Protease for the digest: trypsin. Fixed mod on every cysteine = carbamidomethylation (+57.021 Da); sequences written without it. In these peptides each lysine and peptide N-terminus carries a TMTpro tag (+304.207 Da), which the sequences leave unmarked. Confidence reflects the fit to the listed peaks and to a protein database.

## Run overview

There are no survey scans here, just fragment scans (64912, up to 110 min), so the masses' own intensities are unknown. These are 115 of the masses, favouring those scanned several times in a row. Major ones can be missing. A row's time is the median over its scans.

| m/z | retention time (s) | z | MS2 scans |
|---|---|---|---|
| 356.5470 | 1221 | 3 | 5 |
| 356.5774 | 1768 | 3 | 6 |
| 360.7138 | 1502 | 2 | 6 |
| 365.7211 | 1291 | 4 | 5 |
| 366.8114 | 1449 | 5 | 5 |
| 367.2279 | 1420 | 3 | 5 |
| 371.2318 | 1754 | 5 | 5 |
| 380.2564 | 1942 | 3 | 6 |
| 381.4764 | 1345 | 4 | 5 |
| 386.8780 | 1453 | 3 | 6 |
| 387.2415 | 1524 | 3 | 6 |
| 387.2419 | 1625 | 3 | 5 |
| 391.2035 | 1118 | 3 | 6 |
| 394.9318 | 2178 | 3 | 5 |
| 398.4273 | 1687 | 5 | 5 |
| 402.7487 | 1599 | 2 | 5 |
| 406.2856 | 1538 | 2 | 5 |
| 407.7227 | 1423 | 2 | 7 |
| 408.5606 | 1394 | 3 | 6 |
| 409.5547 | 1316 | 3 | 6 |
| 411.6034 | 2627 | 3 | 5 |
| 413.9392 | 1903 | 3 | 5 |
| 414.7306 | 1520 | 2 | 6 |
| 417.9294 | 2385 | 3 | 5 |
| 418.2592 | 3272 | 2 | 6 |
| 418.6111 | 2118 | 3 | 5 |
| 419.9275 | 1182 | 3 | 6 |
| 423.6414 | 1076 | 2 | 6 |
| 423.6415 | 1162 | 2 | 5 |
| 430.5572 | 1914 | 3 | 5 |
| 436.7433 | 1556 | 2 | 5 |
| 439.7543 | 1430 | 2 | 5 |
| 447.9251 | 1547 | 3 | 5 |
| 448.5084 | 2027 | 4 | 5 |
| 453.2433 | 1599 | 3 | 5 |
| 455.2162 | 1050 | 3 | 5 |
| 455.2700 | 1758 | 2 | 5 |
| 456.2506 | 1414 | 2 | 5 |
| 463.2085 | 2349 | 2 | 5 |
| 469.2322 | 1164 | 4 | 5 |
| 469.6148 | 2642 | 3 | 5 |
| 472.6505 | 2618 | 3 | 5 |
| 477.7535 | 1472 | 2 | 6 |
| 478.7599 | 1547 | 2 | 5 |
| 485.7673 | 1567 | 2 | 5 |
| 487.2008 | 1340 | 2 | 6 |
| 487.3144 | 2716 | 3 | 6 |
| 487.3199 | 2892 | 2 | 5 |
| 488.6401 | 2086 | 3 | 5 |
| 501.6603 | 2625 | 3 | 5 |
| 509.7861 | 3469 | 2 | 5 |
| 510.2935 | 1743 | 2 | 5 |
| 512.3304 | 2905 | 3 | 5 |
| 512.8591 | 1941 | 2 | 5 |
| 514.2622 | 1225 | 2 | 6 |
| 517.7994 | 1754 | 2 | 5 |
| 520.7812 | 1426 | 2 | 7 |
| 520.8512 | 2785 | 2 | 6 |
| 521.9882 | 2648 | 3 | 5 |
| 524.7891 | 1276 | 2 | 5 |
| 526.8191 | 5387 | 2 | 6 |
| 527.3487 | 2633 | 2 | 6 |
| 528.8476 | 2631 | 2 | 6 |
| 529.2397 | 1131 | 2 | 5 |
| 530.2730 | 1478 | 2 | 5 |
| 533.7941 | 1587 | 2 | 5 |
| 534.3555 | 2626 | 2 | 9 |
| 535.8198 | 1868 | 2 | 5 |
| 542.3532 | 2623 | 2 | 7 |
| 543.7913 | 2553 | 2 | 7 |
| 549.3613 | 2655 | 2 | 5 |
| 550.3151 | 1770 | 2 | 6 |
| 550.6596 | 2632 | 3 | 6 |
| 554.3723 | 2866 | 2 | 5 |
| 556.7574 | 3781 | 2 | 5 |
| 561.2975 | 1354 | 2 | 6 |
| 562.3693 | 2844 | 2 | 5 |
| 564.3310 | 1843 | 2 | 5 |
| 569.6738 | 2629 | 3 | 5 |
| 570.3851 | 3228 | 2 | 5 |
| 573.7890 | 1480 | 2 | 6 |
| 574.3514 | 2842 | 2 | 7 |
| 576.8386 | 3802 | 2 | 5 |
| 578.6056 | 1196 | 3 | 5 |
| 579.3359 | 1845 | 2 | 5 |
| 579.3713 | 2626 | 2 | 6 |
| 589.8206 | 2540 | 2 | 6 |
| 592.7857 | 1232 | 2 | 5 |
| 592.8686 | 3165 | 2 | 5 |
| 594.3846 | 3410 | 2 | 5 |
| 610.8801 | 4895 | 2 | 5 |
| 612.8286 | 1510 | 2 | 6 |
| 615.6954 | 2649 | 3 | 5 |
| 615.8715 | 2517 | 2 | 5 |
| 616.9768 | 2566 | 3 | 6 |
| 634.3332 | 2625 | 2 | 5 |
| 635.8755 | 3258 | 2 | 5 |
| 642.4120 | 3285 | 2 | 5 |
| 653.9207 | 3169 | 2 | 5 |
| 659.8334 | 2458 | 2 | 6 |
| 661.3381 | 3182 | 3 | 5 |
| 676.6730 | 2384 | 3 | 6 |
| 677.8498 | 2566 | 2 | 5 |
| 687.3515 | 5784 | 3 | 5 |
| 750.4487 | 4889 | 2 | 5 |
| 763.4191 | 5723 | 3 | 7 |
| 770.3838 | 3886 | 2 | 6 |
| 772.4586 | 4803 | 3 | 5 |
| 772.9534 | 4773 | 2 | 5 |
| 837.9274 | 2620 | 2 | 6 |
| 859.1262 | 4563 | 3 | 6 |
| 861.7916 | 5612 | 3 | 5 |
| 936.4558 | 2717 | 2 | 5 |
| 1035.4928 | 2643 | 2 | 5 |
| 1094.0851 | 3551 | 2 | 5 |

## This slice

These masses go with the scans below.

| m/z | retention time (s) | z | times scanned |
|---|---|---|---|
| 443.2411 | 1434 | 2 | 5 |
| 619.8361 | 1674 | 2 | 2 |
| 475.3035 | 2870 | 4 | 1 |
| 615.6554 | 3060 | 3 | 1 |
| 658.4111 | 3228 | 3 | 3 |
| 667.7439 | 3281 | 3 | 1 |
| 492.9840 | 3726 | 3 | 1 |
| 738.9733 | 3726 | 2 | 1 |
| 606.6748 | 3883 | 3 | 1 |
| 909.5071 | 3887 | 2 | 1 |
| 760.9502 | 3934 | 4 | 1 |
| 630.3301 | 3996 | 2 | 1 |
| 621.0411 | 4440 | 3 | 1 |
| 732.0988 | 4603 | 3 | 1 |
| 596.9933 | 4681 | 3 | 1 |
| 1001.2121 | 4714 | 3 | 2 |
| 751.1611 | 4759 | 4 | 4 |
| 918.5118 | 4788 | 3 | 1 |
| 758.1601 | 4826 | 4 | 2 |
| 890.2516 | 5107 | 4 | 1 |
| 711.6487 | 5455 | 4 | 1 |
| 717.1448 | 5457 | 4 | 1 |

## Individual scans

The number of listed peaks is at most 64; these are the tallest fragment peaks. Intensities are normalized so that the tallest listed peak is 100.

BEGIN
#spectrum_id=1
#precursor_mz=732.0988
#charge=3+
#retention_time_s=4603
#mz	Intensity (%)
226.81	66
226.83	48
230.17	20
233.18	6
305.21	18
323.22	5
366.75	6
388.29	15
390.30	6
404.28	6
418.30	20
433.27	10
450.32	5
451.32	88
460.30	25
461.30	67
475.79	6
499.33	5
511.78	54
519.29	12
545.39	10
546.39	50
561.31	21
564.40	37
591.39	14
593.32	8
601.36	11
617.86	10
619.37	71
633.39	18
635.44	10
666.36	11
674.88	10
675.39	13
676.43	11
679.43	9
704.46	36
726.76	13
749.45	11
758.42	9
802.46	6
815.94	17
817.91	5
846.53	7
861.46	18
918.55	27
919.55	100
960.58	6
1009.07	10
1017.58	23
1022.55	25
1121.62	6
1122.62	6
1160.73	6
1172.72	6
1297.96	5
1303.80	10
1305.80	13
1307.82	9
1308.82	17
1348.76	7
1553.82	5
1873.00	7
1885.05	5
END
Sequences that fit: {"DRLAFDVINGGPALK": "near certain, 99%"}
Annotation:
| m/z | ion |
|---|---|
| 305.21 | intact tag |
| 366.75 | y4++ |
| 451.32 | y1 |
| 511.78 | b6++ |
| 546.39 | y2-H2O |
| 561.31 | b7++ |
| 564.40 | y2 |
| 617.86 | b8++ |
| 635.44 | y3 |
| 666.36 | b9-NH3++ |
| 674.88 | b9++ |
| 675.39 | b9++ isotope |
| 815.94 | b13++ |
| 846.53 | y6 |
| 960.58 | y7 |
| 1022.55 | b6 |
| 1121.62 | b7 |
| 1122.62 | b7 isotope |
| 1172.72 | y9 |
| 1348.76 | b9 |

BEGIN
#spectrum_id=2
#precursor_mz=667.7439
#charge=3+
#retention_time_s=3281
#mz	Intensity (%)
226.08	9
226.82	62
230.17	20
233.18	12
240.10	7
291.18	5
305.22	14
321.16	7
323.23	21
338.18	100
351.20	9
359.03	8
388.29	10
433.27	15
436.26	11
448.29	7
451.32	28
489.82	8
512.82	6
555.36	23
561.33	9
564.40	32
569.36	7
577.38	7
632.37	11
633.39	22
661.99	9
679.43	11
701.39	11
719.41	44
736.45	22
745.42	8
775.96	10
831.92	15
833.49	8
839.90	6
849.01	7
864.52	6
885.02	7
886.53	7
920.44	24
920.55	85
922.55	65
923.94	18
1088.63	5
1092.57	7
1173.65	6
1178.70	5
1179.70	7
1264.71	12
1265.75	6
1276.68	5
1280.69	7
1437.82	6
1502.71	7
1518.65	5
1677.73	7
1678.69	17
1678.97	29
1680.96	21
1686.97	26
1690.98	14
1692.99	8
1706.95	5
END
Sequences that fit: {"KGTT[+27.9949]LQGDLK": "likely, 80%", "KGT[+27.9949]TLQGDLK": "long shot, 5%"}
Too few site-determining ions to place the modification firmly.
Annotation for the leading candidate:
| m/z | ion |
|---|---|
| 305.22 | intact tag |
| 448.29 | b3++ |
| 451.32 | y1 |
| 512.82 | b4++ |
| 564.40 | y2 |
| 569.36 | b5++ |
| 633.39 | b6++ |
| 679.43 | y3 |
| 719.41 | b8++ |
| 736.45 | y4 |
| 775.96 | b9++ |
| 864.52 | y5 |
| 1088.63 | y7-H2O |
| 1264.71 | y9 |
| 1437.82 | b8 |

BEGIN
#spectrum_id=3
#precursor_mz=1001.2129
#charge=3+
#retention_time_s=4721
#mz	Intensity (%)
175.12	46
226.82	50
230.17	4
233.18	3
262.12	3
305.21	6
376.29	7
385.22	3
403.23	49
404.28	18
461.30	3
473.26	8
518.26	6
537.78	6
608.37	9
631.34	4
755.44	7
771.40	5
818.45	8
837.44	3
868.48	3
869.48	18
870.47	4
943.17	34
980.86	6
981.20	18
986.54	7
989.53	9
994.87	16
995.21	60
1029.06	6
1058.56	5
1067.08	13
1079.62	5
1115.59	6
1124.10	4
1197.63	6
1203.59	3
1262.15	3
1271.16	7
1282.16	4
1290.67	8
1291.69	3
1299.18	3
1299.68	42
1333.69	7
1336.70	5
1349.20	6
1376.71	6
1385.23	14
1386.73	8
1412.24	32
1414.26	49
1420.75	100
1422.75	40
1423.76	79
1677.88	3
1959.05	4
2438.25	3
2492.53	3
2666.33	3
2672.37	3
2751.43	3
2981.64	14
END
Sequences that fit: {"VGFFNPIASEKEEGTRLDLDR": "near certain, 99%"}
Annotation:
| m/z | ion |
|---|---|
| 175.12 | y1 |
| 262.12 | int(FN) |
| 305.21 | intact tag |
| 376.29 | a1 |
| 385.22 | y3-H2O |
| 403.23 | y3 |
| 404.28 | b1 |
| 461.30 | b2 |
| 473.26 | y8++ |
| 518.26 | y4 |
| 537.78 | y9++ |
| 608.37 | b3 |
| 631.34 | y5 |
| 755.44 | b4 |
| 818.45 | y11++ |
| 869.48 | b5 |
| 870.47 | y7-H2O |
| 995.21 | precursor-H2O+++ |
| 1029.06 | b13++ |
| 1058.56 | y16-NH3++ |
| 1067.08 | y16++ |
| 1079.62 | b7 |
| 1115.59 | y17-NH3++ |
| 1124.10 | y17++ |
| 1197.63 | y18++ |
| 1203.59 | y10 |
| 1271.16 | y19++ |
| 1290.67 | y20-H2O++ |
| 1291.69 | b18-NH3++ |
| 1299.68 | y20++ |
| 1414.26 | b20++ |

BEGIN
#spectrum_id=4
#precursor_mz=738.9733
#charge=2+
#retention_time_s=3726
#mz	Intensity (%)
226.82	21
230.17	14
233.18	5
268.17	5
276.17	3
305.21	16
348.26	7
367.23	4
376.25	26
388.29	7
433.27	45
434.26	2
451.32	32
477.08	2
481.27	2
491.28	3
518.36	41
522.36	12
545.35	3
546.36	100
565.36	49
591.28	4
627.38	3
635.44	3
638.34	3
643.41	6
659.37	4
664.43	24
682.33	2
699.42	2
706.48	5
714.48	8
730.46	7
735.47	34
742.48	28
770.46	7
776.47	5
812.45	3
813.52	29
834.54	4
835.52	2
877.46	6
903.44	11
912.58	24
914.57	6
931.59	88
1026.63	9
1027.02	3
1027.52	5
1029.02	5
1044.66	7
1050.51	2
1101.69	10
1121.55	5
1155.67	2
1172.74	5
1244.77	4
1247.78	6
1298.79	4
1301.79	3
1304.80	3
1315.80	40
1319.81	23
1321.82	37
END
Sequences that fit: {"AGLPVAVNK": "near certain, 99%"}
Annotation:
| m/z | ion |
|---|---|
| 268.17 | int(GLP) |
| 305.21 | intact tag |
| 348.26 | a1 |
| 367.23 | int(GLPV) |
| 376.25 | b1 |
| 433.27 | b2 |
| 451.32 | y1 |
| 481.27 | int(PVAVN) |
| 518.36 | a3 |
| 546.36 | b3 |
| 565.36 | y2 |
| 643.41 | b4 |
| 664.43 | y3 |
| 714.48 | a5 |
| 730.46 | precursor-NH3++ |
| 735.47 | y4 |
| 742.48 | b5 |
| 813.52 | b6 |
| 834.54 | y5 |
| 912.58 | b7 |
| 914.57 | y6-NH3 |
| 931.59 | y6 |
| 1026.63 | b8 |
| 1101.69 | y8 |

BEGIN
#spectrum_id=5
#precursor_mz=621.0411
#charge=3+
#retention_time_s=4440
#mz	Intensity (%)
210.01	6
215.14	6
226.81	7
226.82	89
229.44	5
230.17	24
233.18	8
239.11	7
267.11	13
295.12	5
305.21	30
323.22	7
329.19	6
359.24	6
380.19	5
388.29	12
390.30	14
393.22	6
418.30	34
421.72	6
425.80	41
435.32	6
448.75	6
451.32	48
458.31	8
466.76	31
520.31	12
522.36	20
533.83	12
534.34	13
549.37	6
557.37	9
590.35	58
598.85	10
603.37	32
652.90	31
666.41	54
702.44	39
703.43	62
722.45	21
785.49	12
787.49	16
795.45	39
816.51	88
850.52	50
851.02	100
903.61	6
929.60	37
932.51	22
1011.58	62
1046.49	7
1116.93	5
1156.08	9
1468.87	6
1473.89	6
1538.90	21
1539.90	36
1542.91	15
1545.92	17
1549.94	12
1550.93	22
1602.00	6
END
Sequences that fit: {"LGDLLIHEGSAK": "near certain, 99%"}
Annotation:
| m/z | ion |
|---|---|
| 305.21 | intact tag |
| 380.19 | int(IHE) |
| 390.30 | a1 |
| 418.30 | b1 |
| 451.32 | y1 |
| 466.76 | y6++ |
| 522.36 | y2 |
| 533.83 | b7++ |
| 590.35 | b3 |
| 666.41 | y4 |
| 703.43 | b4 |
| 795.45 | y5 |
| 816.51 | b5 |
| 929.60 | b6 |
| 932.51 | y6 |

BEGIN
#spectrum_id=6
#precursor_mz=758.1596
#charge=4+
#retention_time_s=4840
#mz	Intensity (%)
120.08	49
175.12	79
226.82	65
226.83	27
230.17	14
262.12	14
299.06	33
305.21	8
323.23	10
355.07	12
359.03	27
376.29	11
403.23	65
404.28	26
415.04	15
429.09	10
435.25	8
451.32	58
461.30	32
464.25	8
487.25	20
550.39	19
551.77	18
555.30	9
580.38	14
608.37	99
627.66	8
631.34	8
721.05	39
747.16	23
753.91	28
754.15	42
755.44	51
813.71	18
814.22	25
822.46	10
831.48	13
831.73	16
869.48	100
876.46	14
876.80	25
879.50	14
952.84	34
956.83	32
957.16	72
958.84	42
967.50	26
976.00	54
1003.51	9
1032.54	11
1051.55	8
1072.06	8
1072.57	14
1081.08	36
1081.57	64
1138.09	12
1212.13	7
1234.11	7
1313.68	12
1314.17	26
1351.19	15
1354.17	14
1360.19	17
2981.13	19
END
Against scan 3, the neutral mass is about 27.99 Da heavier. The peaks in common include scan 3's b1, b2, b3, b4, b5, y1, y3 and y5. Moved by the same mass, divided by the ion's charge: that scan's y8++ to 487.25, y9++ to 551.77, y16++ to 1081.08, y17++ to 1138.09, y20++ to 1313.68.
Sequences that fit: {"VGFFNPIASEKEEGT[+27.9949]RLDLDR": "very likely, 85%"}
Annotation:
| m/z | ion |
|---|---|
| 120.08 | imm F |
| 175.12 | y1 |
| 262.12 | int(FN) |
| 305.21 | intact tag |
| 376.29 | a1 |
| 403.23 | y3 |
| 404.28 | b1 |
| 461.30 | b2 |
| 487.25 | y8++ |
| 551.77 | y9++ |
| 555.30 | y11+++ |
| 580.38 | a3 |
| 608.37 | b3 |
| 631.34 | y5 |
| 721.05 | y16+++ |
| 753.91 | precursor-NH3++++ |
| 754.15 | precursor-NH3++++ isotope |
| 755.44 | b4 |
| 869.48 | b5 |
| 876.46 | b18+++ |
| 876.80 | b18+++ isotope |
| 967.50 | y14-NH3++ |
| 976.00 | y14++ |
| 1032.54 | y15++ |
| 1072.06 | y16-H2O++ |
| 1072.57 | y16-NH3++ |
| 1081.08 | y16++ |
| 1081.57 | y16++ isotope |
| 1138.09 | y17++ |
| 1313.68 | y20++ |
| 1314.17 | y20++ isotope |

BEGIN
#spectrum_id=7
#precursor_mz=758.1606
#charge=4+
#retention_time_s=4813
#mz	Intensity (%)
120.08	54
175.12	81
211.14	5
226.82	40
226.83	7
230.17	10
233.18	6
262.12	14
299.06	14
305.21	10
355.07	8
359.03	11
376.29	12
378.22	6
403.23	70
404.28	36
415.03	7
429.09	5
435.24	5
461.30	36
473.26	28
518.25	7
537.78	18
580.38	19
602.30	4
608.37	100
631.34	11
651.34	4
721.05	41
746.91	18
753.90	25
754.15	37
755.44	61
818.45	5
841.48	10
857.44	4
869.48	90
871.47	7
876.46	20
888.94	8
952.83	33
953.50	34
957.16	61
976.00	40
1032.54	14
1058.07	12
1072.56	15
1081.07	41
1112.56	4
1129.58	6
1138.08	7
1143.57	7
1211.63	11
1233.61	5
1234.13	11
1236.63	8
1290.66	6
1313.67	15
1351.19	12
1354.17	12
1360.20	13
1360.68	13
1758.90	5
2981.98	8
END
Same precursor as scan 6 and at about the same time. A modification may sit on another residue here, which would move the fragments between the two sites. The peaks in common include scan 6's y3, y5, y14++, y15++, y16++, y16+++, y17++ and y20++.
Sequences that fit: {"VGFFNPIAS[+27.9949]EKEEGTRLDLDR": "very likely, 85%"}
Annotation:
| m/z | ion |
|---|---|
| 120.08 | imm F |
| 175.12 | y1 |
| 211.14 | int(PI) |
| 262.12 | int(FN) |
| 305.21 | intact tag |
| 376.29 | a1 |
| 403.23 | y3 |
| 404.28 | b1 |
| 461.30 | b2 |
| 473.26 | y8++ |
| 518.25 | y4 |
| 537.78 | y9++ |
| 580.38 | a3 |
| 602.30 | y10++ |
| 608.37 | b3 |
| 631.34 | y5 |
| 721.05 | y16+++ |
| 753.90 | precursor-NH3++++ |
| 754.15 | precursor-NH3++++ isotope |
| 755.44 | b4 |
| 818.45 | y11++ |
| 841.48 | a5 |
| 869.48 | b5 |
| 976.00 | y14++ |
| 1032.54 | y15++ |
| 1072.56 | y16-NH3++ |
| 1081.07 | y16++ |
| 1129.58 | y17-NH3++ |
| 1138.08 | y17++ |
| 1211.63 | y18++ |
| 1313.67 | y20++ |

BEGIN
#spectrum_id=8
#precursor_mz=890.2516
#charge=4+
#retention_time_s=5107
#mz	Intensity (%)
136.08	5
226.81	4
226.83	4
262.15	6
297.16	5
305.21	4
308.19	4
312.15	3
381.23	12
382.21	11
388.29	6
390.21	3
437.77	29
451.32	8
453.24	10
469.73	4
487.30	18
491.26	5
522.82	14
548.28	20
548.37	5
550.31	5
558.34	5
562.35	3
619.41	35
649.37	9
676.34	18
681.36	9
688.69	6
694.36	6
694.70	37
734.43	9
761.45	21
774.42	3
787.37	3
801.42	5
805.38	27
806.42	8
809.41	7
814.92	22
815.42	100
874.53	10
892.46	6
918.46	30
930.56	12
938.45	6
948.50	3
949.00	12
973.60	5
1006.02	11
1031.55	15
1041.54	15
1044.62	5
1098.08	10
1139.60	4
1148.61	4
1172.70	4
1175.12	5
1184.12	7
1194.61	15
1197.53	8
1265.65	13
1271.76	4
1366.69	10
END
Sequences that fit: {"AVSAQLVAAGVPAQTVTSIGM[+15.9949]GALNPVDPAK": "very likely, 90%"}
Annotation:
| m/z | ion |
|---|---|
| 305.21 | intact tag |
| 451.32 | y1 |
| 562.35 | b3 |
| 619.41 | y3 |
| 734.43 | y4 |
| 761.45 | b5 |
| 874.53 | b6 |
| 930.56 | y6 |
| 973.60 | b7 |
| 1172.70 | b10 |
| 1271.76 | b11 |
Another precursor seems to contribute: TGSMQEGSDKPGLNALTAYLLEQGTQSR, 4+, precursor 890.97. Ions: y2 262.15, y3 390.21, y4 491.26, y5 548.28, b3 550.31, y6 676.34, b4 681.36, y7 805.38, b5 809.41, y8 918.46, b6 938.45, y9 1031.55, y10 1194.61, b9 1197.53, y11 1265.65, y12 1366.69

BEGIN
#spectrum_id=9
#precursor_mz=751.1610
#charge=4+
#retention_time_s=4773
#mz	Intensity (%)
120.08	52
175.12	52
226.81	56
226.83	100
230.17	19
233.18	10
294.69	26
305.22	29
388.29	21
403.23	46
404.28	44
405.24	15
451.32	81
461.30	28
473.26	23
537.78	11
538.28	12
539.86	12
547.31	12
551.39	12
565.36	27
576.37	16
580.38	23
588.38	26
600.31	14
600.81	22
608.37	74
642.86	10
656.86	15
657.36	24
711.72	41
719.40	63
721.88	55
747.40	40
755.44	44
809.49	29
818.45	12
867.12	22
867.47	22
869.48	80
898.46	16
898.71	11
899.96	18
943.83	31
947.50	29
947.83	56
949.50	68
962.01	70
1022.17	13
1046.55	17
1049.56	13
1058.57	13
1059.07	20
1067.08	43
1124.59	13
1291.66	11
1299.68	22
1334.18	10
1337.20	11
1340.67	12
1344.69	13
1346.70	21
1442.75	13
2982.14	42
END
The same neutral mass as scan 3, in a different charge state. Shared peaks include scan 3's b5, y1, y3, y8++, y9++, y11++, y16++ and y20++.
Sequences that fit: {"VGFFNPIASEKEEGTRLDLDR": "near certain, 99%"}
Annotation:
| m/z | ion |
|---|---|
| 120.08 | imm F |
| 175.12 | y1 |
| 305.22 | intact tag |
| 403.23 | y3 |
| 404.28 | b1 |
| 461.30 | b2 |
| 473.26 | y8++ |
| 537.78 | y9++ |
| 538.28 | y9++ isotope |
| 580.38 | a3 |
| 608.37 | b3 |
| 711.72 | y16+++ |
| 755.44 | b4 |
| 818.45 | y11++ |
| 869.48 | b5 |
| 949.50 | b6-NH3 |
| 962.01 | y14++ |
| 1058.57 | y16-NH3++ |
| 1059.07 | y16-NH3++ isotope |
| 1067.08 | y16++ |
| 1299.68 | y20++ |

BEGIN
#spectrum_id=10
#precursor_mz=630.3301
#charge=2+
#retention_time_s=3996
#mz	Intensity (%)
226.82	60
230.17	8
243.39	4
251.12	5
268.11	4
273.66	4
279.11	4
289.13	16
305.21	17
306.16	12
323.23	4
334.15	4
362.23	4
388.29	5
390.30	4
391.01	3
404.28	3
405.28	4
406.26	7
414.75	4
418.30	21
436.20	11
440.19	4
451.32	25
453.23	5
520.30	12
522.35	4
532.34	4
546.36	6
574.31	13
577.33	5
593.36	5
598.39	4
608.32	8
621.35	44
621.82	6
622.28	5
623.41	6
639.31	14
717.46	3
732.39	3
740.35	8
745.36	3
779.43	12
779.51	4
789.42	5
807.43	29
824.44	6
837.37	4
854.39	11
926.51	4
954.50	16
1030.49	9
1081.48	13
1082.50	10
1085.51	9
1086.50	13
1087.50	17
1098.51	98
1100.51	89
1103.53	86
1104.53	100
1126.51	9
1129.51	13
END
Sequences that fit: {"TNTWFMR": "near certain, 99%"}
Annotation:
| m/z | ion |
|---|---|
| 289.13 | y2-NH3 |
| 305.21 | intact tag |
| 306.16 | y2 |
| 406.26 | b1 |
| 436.20 | y3-NH3 |
| 453.23 | y3 |
| 520.30 | b2 |
| 593.36 | a3 |
| 621.35 | b3 |
| 621.82 | precursor-NH3++ |
| 622.28 | y4-NH3 |
| 639.31 | y4 |
| 740.35 | y5 |
| 779.43 | a4 |
| 789.42 | b4-H2O |
| 807.43 | b4 |
| 837.37 | y6-NH3 |
| 854.39 | y6 |
| 926.51 | a5 |
| 954.50 | b5 |

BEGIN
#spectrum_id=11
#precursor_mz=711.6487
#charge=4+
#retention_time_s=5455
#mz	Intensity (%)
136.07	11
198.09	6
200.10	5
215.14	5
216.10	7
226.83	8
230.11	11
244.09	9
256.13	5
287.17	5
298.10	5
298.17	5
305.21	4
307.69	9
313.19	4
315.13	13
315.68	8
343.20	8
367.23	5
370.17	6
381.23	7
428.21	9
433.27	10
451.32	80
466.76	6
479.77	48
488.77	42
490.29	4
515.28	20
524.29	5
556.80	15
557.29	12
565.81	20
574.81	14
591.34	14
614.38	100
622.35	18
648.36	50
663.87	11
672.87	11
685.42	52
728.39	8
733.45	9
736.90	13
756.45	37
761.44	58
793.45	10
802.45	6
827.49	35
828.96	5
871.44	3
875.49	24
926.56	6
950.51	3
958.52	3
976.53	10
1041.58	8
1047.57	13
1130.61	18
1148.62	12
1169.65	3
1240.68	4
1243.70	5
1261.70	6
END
Sequences that fit: {"QGTGINTATITQIAQDVAAAYK": "near certain, 99%"}
Annotation:
| m/z | ion |
|---|---|
| 136.07 | imm Y |
| 198.09 | int(NT-H2O) |
| 200.10 | int(AQ) |
| 215.14 | int(TI) |
| 216.10 | int(NT) |
| 230.11 | int(TQ) |
| 244.09 | int(QD) |
| 305.21 | intact tag |
| 307.69 | y2++ |
| 313.19 | int(QIA) |
| 315.13 | int(AQD) |
| 343.20 | int(ITQ) |
| 428.21 | int(IAQD) |
| 433.27 | b1 |
| 451.32 | y1 |
| 490.29 | b2 |
| 591.34 | b3 |
| 614.38 | y2 |
| 648.36 | b4 |
| 685.42 | y3 |
| 733.45 | a5 |
| 756.45 | y4 |
| 761.44 | b5 |
| 827.49 | y5 |
| 875.49 | b6 |
| 926.56 | y6 |
| 958.52 | b7-H2O |
| 976.53 | b7 |
| 1041.58 | y7 |
| 1047.57 | b8 |
| 1130.61 | b9-H2O |
| 1148.62 | b9 |
| 1169.65 | y8 |
| 1240.68 | y9 |
| 1243.70 | b10-H2O |
| 1261.70 | b10 |

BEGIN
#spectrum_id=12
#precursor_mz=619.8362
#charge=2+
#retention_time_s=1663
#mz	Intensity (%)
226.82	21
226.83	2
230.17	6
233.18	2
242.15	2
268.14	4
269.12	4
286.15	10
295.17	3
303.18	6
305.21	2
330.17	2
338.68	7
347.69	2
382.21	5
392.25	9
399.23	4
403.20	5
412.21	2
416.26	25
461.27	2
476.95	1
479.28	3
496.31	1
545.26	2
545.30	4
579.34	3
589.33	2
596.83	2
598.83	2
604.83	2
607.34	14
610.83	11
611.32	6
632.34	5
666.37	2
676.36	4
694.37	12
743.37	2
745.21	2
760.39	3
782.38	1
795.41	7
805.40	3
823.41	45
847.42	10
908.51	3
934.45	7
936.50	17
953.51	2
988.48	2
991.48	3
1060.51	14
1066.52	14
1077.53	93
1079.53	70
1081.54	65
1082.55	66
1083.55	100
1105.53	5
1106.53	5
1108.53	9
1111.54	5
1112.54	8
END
Sequences that fit: {"SSQSELQR": "near certain, 99%"}
Annotation:
| m/z | ion |
|---|---|
| 286.15 | y2-NH3 |
| 303.18 | y2 |
| 305.21 | intact tag |
| 330.17 | int(SEL) |
| 392.25 | b1 |
| 399.23 | y3-NH3 |
| 416.26 | y3 |
| 461.27 | b2-H2O |
| 479.28 | b2 |
| 545.30 | y4 |
| 579.34 | a3 |
| 589.33 | b3-H2O |
| 607.34 | b3 |
| 610.83 | precursor-H2O++ |
| 611.32 | precursor-NH3++ |
| 632.34 | y5 |
| 666.37 | a4 |
| 676.36 | b4-H2O |
| 694.37 | b4 |
| 743.37 | y6-NH3 |
| 760.39 | y6 |
| 795.41 | a5 |
| 805.40 | b5-H2O |
| 823.41 | b5 |
| 847.42 | y7 |
| 936.50 | b6 |

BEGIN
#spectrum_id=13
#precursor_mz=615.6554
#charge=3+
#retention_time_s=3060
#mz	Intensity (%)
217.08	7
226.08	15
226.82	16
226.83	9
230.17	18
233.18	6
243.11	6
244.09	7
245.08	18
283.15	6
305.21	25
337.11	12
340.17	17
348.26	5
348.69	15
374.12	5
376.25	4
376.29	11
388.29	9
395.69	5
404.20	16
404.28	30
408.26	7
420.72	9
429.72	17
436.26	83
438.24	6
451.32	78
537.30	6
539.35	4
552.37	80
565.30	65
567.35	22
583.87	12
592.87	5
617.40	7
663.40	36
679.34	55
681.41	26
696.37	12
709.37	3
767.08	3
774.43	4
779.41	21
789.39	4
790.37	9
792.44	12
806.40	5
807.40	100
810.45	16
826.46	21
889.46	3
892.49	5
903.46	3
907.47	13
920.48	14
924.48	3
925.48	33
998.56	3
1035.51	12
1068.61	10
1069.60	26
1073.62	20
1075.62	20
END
Sequences that fit: {"MENQIDEETK": "near certain, 99%"}
Annotation:
| m/z | ion |
|---|---|
| 217.08 | int(DE-CO) |
| 226.08 | int(EN-H2O) |
| 243.11 | int(NQ) |
| 244.09 | int(EN) |
| 245.08 | int(DE) |
| 305.21 | intact tag |
| 374.12 | int(DEE) |
| 408.26 | a1 |
| 436.26 | b1 |
| 451.32 | y1 |
| 537.30 | a2 |
| 552.37 | y2 |
| 565.30 | b2 |
| 663.40 | y3-H2O |
| 679.34 | b3 |
| 681.41 | y3 |
| 779.41 | a4 |
| 789.39 | b4-H2O |
| 790.37 | b4-NH3 |
| 792.44 | y4-H2O |
| 807.40 | b4 |
| 810.45 | y4 |
| 892.49 | a5 |
| 903.46 | b5-NH3 |
| 907.47 | y5-H2O |
| 920.48 | b5 |
| 925.48 | y5 |
| 1035.51 | b6 |

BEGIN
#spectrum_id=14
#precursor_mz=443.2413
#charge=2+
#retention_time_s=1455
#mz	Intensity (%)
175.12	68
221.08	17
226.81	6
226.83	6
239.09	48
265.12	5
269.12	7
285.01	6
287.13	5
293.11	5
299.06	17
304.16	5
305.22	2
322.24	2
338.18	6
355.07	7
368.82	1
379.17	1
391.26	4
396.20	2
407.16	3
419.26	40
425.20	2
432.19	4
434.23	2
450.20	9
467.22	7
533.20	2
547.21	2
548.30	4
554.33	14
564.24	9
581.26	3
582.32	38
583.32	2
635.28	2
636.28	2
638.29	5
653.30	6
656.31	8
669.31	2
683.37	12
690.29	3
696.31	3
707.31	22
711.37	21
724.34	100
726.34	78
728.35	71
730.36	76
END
Sequences that fit: unidentified

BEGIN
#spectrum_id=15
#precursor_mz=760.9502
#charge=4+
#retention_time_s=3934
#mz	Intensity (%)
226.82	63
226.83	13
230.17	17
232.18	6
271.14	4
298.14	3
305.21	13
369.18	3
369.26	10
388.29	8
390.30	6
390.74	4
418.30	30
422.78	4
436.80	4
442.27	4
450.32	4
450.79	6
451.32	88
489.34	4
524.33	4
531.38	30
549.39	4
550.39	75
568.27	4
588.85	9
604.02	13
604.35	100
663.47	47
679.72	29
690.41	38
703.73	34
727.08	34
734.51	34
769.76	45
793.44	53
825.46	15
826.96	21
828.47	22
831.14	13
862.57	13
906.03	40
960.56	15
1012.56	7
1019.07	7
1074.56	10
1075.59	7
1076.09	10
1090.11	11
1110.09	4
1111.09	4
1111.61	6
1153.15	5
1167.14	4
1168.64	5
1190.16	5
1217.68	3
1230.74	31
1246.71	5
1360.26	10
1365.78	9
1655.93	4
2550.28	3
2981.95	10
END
Sequences that fit: {"KYFESKDPEAAQALVK": "near certain, 99%"}
Annotation:
| m/z | ion |
|---|---|
| 271.14 | int(AAQ) |
| 298.14 | int(PEA) |
| 305.21 | intact tag |
| 369.18 | int(PEAA) |
| 369.26 | b1++ |
| 450.79 | b2++ |
| 451.32 | y1 |
| 524.33 | b3++ |
| 550.39 | y2 |
| 568.27 | int(PEAAQA) |
| 588.85 | b4++ |
| 604.35 | b7+++ |
| 663.47 | y3 |
| 679.72 | b9+++ |
| 727.08 | b11+++ |
| 734.51 | y4 |
| 769.76 | b12+++ |
| 793.44 | b13+++ |
| 831.14 | b14+++ |
| 862.57 | y5 |
| 906.03 | b7++ |
| 1019.07 | b9++ |
| 1090.11 | b11++ |
| 1230.74 | y9 |
| 1246.71 | b5-NH3 |

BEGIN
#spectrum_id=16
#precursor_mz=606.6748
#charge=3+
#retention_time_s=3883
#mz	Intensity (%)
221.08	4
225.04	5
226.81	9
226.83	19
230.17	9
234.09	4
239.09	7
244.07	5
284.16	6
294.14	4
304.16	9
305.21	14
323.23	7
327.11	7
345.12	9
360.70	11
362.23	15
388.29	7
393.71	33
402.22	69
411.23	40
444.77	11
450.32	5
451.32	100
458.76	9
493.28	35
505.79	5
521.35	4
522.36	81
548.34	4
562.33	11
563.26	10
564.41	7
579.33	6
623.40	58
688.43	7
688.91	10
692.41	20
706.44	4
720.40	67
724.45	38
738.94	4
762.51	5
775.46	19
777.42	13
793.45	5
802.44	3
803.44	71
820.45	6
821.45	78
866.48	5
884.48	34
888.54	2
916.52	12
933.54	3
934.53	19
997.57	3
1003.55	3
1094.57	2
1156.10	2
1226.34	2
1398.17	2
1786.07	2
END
Sequences that fit: {"GMNITICTTAK": "near certain, 99%"}
Annotation:
| m/z | ion |
|---|---|
| 305.21 | intact tag |
| 362.23 | b1 |
| 451.32 | y1 |
| 493.28 | b2 |
| 522.36 | y2 |
| 579.33 | a3 |
| 623.40 | y3 |
| 692.41 | a4 |
| 706.44 | y4-H2O |
| 720.40 | b4 |
| 724.45 | y4 |
| 793.45 | a5 |
| 803.44 | b5-H2O |
| 821.45 | b5 |
| 866.48 | y5-H2O |
| 884.48 | y5 |
| 916.52 | b6-H2O |
| 934.53 | b6 |
| 997.57 | y6 |
| 1094.57 | b7 |

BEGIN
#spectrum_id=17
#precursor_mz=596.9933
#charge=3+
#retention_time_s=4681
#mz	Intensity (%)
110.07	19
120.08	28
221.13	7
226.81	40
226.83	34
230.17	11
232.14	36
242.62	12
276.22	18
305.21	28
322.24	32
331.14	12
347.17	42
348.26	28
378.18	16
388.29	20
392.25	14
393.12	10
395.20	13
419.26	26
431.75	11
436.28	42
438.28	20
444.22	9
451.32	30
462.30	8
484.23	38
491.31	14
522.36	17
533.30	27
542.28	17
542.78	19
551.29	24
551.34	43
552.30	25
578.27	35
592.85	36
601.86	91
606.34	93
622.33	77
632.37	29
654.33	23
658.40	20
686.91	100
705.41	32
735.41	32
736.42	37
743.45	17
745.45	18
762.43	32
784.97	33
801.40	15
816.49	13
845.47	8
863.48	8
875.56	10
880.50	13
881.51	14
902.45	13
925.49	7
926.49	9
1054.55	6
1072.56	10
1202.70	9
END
Sequences that fit: not identified

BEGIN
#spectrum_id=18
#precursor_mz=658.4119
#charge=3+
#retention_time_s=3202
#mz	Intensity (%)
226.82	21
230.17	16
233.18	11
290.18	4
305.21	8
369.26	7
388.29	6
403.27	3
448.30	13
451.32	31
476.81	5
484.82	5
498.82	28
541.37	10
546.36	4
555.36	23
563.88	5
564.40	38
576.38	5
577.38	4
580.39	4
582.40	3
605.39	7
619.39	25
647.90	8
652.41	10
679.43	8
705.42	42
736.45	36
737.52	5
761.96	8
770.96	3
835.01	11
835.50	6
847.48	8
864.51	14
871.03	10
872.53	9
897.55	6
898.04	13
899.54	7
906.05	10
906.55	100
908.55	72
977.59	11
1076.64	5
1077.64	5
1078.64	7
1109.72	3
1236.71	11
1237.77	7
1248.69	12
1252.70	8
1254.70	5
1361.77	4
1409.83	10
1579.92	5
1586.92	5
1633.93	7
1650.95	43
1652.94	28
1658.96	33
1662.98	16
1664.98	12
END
Sequences that fit: {"KGTTLQGDLK": "near certain, 99%"}
Annotation:
| m/z | ion |
|---|---|
| 305.21 | intact tag |
| 369.26 | b1++ |
| 448.30 | b3++ |
| 451.32 | y1 |
| 498.82 | b4++ |
| 546.36 | b5-H2O++ |
| 555.36 | b5++ |
| 564.40 | y2 |
| 619.39 | b6++ |
| 647.90 | b7++ |
| 652.41 | precursor-H2O+++ |
| 679.43 | y3 |
| 705.42 | b8++ |
| 736.45 | y4 |
| 737.52 | b1 |
| 761.96 | b9++ |
| 847.48 | y5-NH3 |
| 864.51 | y5 |
| 977.59 | y6 |
| 1078.64 | y7 |
| 1109.72 | b5 |
| 1236.71 | y9 |
| 1237.77 | b6 |
| 1409.83 | b8 |

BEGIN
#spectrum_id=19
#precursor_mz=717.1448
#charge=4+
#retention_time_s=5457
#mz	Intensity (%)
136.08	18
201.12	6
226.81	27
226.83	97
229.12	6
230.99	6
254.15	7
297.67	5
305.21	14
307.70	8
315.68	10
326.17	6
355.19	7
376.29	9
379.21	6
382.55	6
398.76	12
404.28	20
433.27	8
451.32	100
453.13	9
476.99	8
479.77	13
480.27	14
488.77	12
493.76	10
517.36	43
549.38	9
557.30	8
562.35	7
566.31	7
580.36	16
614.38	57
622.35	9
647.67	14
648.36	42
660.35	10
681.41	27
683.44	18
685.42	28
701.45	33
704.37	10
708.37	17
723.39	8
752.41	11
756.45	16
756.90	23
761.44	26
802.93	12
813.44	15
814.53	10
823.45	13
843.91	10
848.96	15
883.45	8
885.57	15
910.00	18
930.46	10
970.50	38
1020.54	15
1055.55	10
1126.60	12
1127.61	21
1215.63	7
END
Sequences that fit: {"QGTGINTATITQIAQDVAAAYK and a sodium ion in place of a proton (+21.982 Da), position not fixed by the fragments": "toss-up, 40%"}
Annotation:
| m/z | ion |
|---|---|
| 136.08 | imm Y |
| 305.21 | intact tag |
| 307.70 | y2++ |
| 433.27 | b1 |
| 451.32 | y1 |
| 614.38 | y2 |
| 648.36 | b4 |
| 685.42 | y3 |
| 752.41 | y11++ |
| 756.45 | y4 |
| 761.44 | b5 |
| 802.93 | y12++ |
| 910.00 | y14++ |

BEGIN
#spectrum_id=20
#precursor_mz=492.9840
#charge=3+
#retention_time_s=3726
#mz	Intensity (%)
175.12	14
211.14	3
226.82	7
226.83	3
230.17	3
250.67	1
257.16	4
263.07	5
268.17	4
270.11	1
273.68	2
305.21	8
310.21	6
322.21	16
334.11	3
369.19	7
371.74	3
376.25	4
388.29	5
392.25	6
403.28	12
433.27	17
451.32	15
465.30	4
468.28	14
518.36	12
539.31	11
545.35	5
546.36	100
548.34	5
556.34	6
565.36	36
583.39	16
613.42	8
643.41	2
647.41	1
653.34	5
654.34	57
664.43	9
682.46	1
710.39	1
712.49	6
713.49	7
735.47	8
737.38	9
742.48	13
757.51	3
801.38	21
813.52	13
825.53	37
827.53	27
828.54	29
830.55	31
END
Same neutral mass as scan 4, at another charge and at about the same time. Recurring here: that scan's b3, b4, b5, b6, y1, y2, y3 and y4.
Sequences that fit: {"AGLPVAVNK": "near certain, 99%"}
Annotation:
| m/z | ion |
|---|---|
| 268.17 | int(GLP) |
| 305.21 | intact tag |
| 310.21 | int(LPV) |
| 376.25 | b1 |
| 433.27 | b2 |
| 451.32 | y1 |
| 518.36 | a3 |
| 546.36 | b3 |
| 548.34 | y2-NH3 |
| 565.36 | y2 |
| 643.41 | b4 |
| 647.41 | y3-NH3 |
| 664.43 | y3 |
| 735.47 | y4 |
| 742.48 | b5 |
| 813.52 | b6 |

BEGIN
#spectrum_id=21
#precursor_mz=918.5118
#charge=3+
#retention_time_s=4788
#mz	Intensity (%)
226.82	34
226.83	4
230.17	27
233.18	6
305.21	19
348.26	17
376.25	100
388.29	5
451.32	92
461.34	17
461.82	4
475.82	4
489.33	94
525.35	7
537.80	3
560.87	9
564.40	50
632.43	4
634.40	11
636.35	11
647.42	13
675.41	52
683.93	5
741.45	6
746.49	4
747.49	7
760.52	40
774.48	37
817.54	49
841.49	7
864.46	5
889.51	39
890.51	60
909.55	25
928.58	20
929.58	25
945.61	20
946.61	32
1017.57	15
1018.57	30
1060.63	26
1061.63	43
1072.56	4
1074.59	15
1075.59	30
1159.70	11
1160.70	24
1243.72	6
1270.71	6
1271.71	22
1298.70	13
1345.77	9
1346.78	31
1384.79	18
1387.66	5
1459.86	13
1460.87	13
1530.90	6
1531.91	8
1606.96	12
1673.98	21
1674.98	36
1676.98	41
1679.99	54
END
Sequences that fit: {"KGGVVAFVDAEHALDINYAR": "very likely, 90%"}
Annotation:
| m/z | ion |
|---|---|
| 305.21 | intact tag |
| 475.82 | b4++ |
| 525.35 | b5++ |
| 560.87 | b6++ |
| 634.40 | b7++ |
| 636.35 | y5 |
| 683.93 | b8++ |
| 741.45 | b9++ |
| 841.49 | b11++ |
| 864.46 | y7 |
| 1072.56 | y9 |
| 1387.66 | y12 |
Another precursor seems to contribute: AIWVDQGPVLK, 2+, precursor 917.56. Ions: y1 451.32, b2 489.33, y2 564.40, b3 675.41, y4 760.52, b4 774.48, y5 817.54, b5 889.51, y6 945.61, b6 1017.57, y7 1060.63, b7 1074.59, y8 1159.70, b9 1270.71

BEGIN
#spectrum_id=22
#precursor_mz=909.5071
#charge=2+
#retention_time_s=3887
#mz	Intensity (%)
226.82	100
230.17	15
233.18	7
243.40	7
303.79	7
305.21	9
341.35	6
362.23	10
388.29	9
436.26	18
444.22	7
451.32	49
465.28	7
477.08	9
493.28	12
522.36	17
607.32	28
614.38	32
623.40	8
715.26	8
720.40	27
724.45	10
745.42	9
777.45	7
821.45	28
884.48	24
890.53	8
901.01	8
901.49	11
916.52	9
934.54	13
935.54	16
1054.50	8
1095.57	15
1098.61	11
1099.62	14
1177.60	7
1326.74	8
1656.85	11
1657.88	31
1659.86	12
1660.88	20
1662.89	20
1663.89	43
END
The same neutral mass as scan 16, in a different charge state and at about the same time. Recurring here: that scan's b4, b5, b6, y1, y2, y3, y4 and y5.
Sequences that fit: {"GMNITICTTAK": "near certain, 99%"}
Annotation:
| m/z | ion |
|---|---|
| 305.21 | intact tag |
| 362.23 | b1 |
| 451.32 | y1 |
| 465.28 | a2 |
| 493.28 | b2 |
| 522.36 | y2 |
| 607.32 | b3 |
| 623.40 | y3 |
| 720.40 | b4 |
| 724.45 | y4 |
| 821.45 | b5 |
| 884.48 | y5 |
| 901.01 | precursor-NH3++ |
| 916.52 | b6-H2O |
| 934.54 | b6 |
| 1098.61 | y7 |
| 1177.60 | b8-H2O |

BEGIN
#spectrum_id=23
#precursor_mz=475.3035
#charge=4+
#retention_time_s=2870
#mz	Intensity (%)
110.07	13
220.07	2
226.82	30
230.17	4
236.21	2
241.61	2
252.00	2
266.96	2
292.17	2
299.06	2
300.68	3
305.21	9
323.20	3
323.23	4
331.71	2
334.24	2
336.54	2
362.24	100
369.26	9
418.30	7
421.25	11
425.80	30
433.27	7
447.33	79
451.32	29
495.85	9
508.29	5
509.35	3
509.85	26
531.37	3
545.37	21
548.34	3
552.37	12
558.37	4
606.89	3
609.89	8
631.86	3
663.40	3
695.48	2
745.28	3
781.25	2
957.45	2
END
Sequences that fit: {"KLPAAEQTK": "near certain, 99%"}
Annotation:
| m/z | ion |
|---|---|
| 305.21 | intact tag |
| 331.71 | y3-H2O++ |
| 369.26 | b1++ |
| 425.80 | b2++ |
| 451.32 | y1 |
| 509.85 | b4++ |
| 545.37 | b5++ |
| 552.37 | y2 |
| 609.89 | b6++ |
| 663.40 | y3-NH3 |

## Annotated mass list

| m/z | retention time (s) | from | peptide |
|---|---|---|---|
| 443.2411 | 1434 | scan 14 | not assigned |
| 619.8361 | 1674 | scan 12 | SSQSELQR |
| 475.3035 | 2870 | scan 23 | KLPAAEQTK |
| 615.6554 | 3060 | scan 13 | MENQIDEETK |
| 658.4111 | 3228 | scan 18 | KGTTLQGDLK |
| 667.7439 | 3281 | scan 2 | KGTT[+27.9949]LQGDLK (site uncertain) |
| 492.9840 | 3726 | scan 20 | AGLPVAVNK |
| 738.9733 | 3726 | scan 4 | AGLPVAVNK |
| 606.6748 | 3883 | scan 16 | GMNITICTTAK |
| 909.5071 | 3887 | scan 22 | GMNITICTTAK |
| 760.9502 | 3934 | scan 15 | KYFESKDPEAAQALVK |
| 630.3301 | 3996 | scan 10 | TNTWFMR |
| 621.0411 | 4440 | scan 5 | LGDLLIHEGSAK |
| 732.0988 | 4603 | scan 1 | DRLAFDVINGGPALK |
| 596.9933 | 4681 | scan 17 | not assigned |
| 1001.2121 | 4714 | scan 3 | VGFFNPIASEKEEGTRLDLDR |
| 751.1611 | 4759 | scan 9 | VGFFNPIASEKEEGTRLDLDR |
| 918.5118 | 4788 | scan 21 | KGGVVAFVDAEHALDINYAR |
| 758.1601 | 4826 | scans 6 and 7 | VGFFNPIAS[+27.9949]EKEEGTRLDLDR |
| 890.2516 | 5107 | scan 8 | AVSAQLVAAGVPAQTVTSIGM[+15.9949]GALNPVDPAK |
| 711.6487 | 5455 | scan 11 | QGTGINTATITQIAQDVAAAYK |
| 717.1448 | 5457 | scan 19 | QGTGINTATITQIAQDVAAAYK with a sodium ion in place of a proton (+21.982 Da); the site is not settled (only a guess) |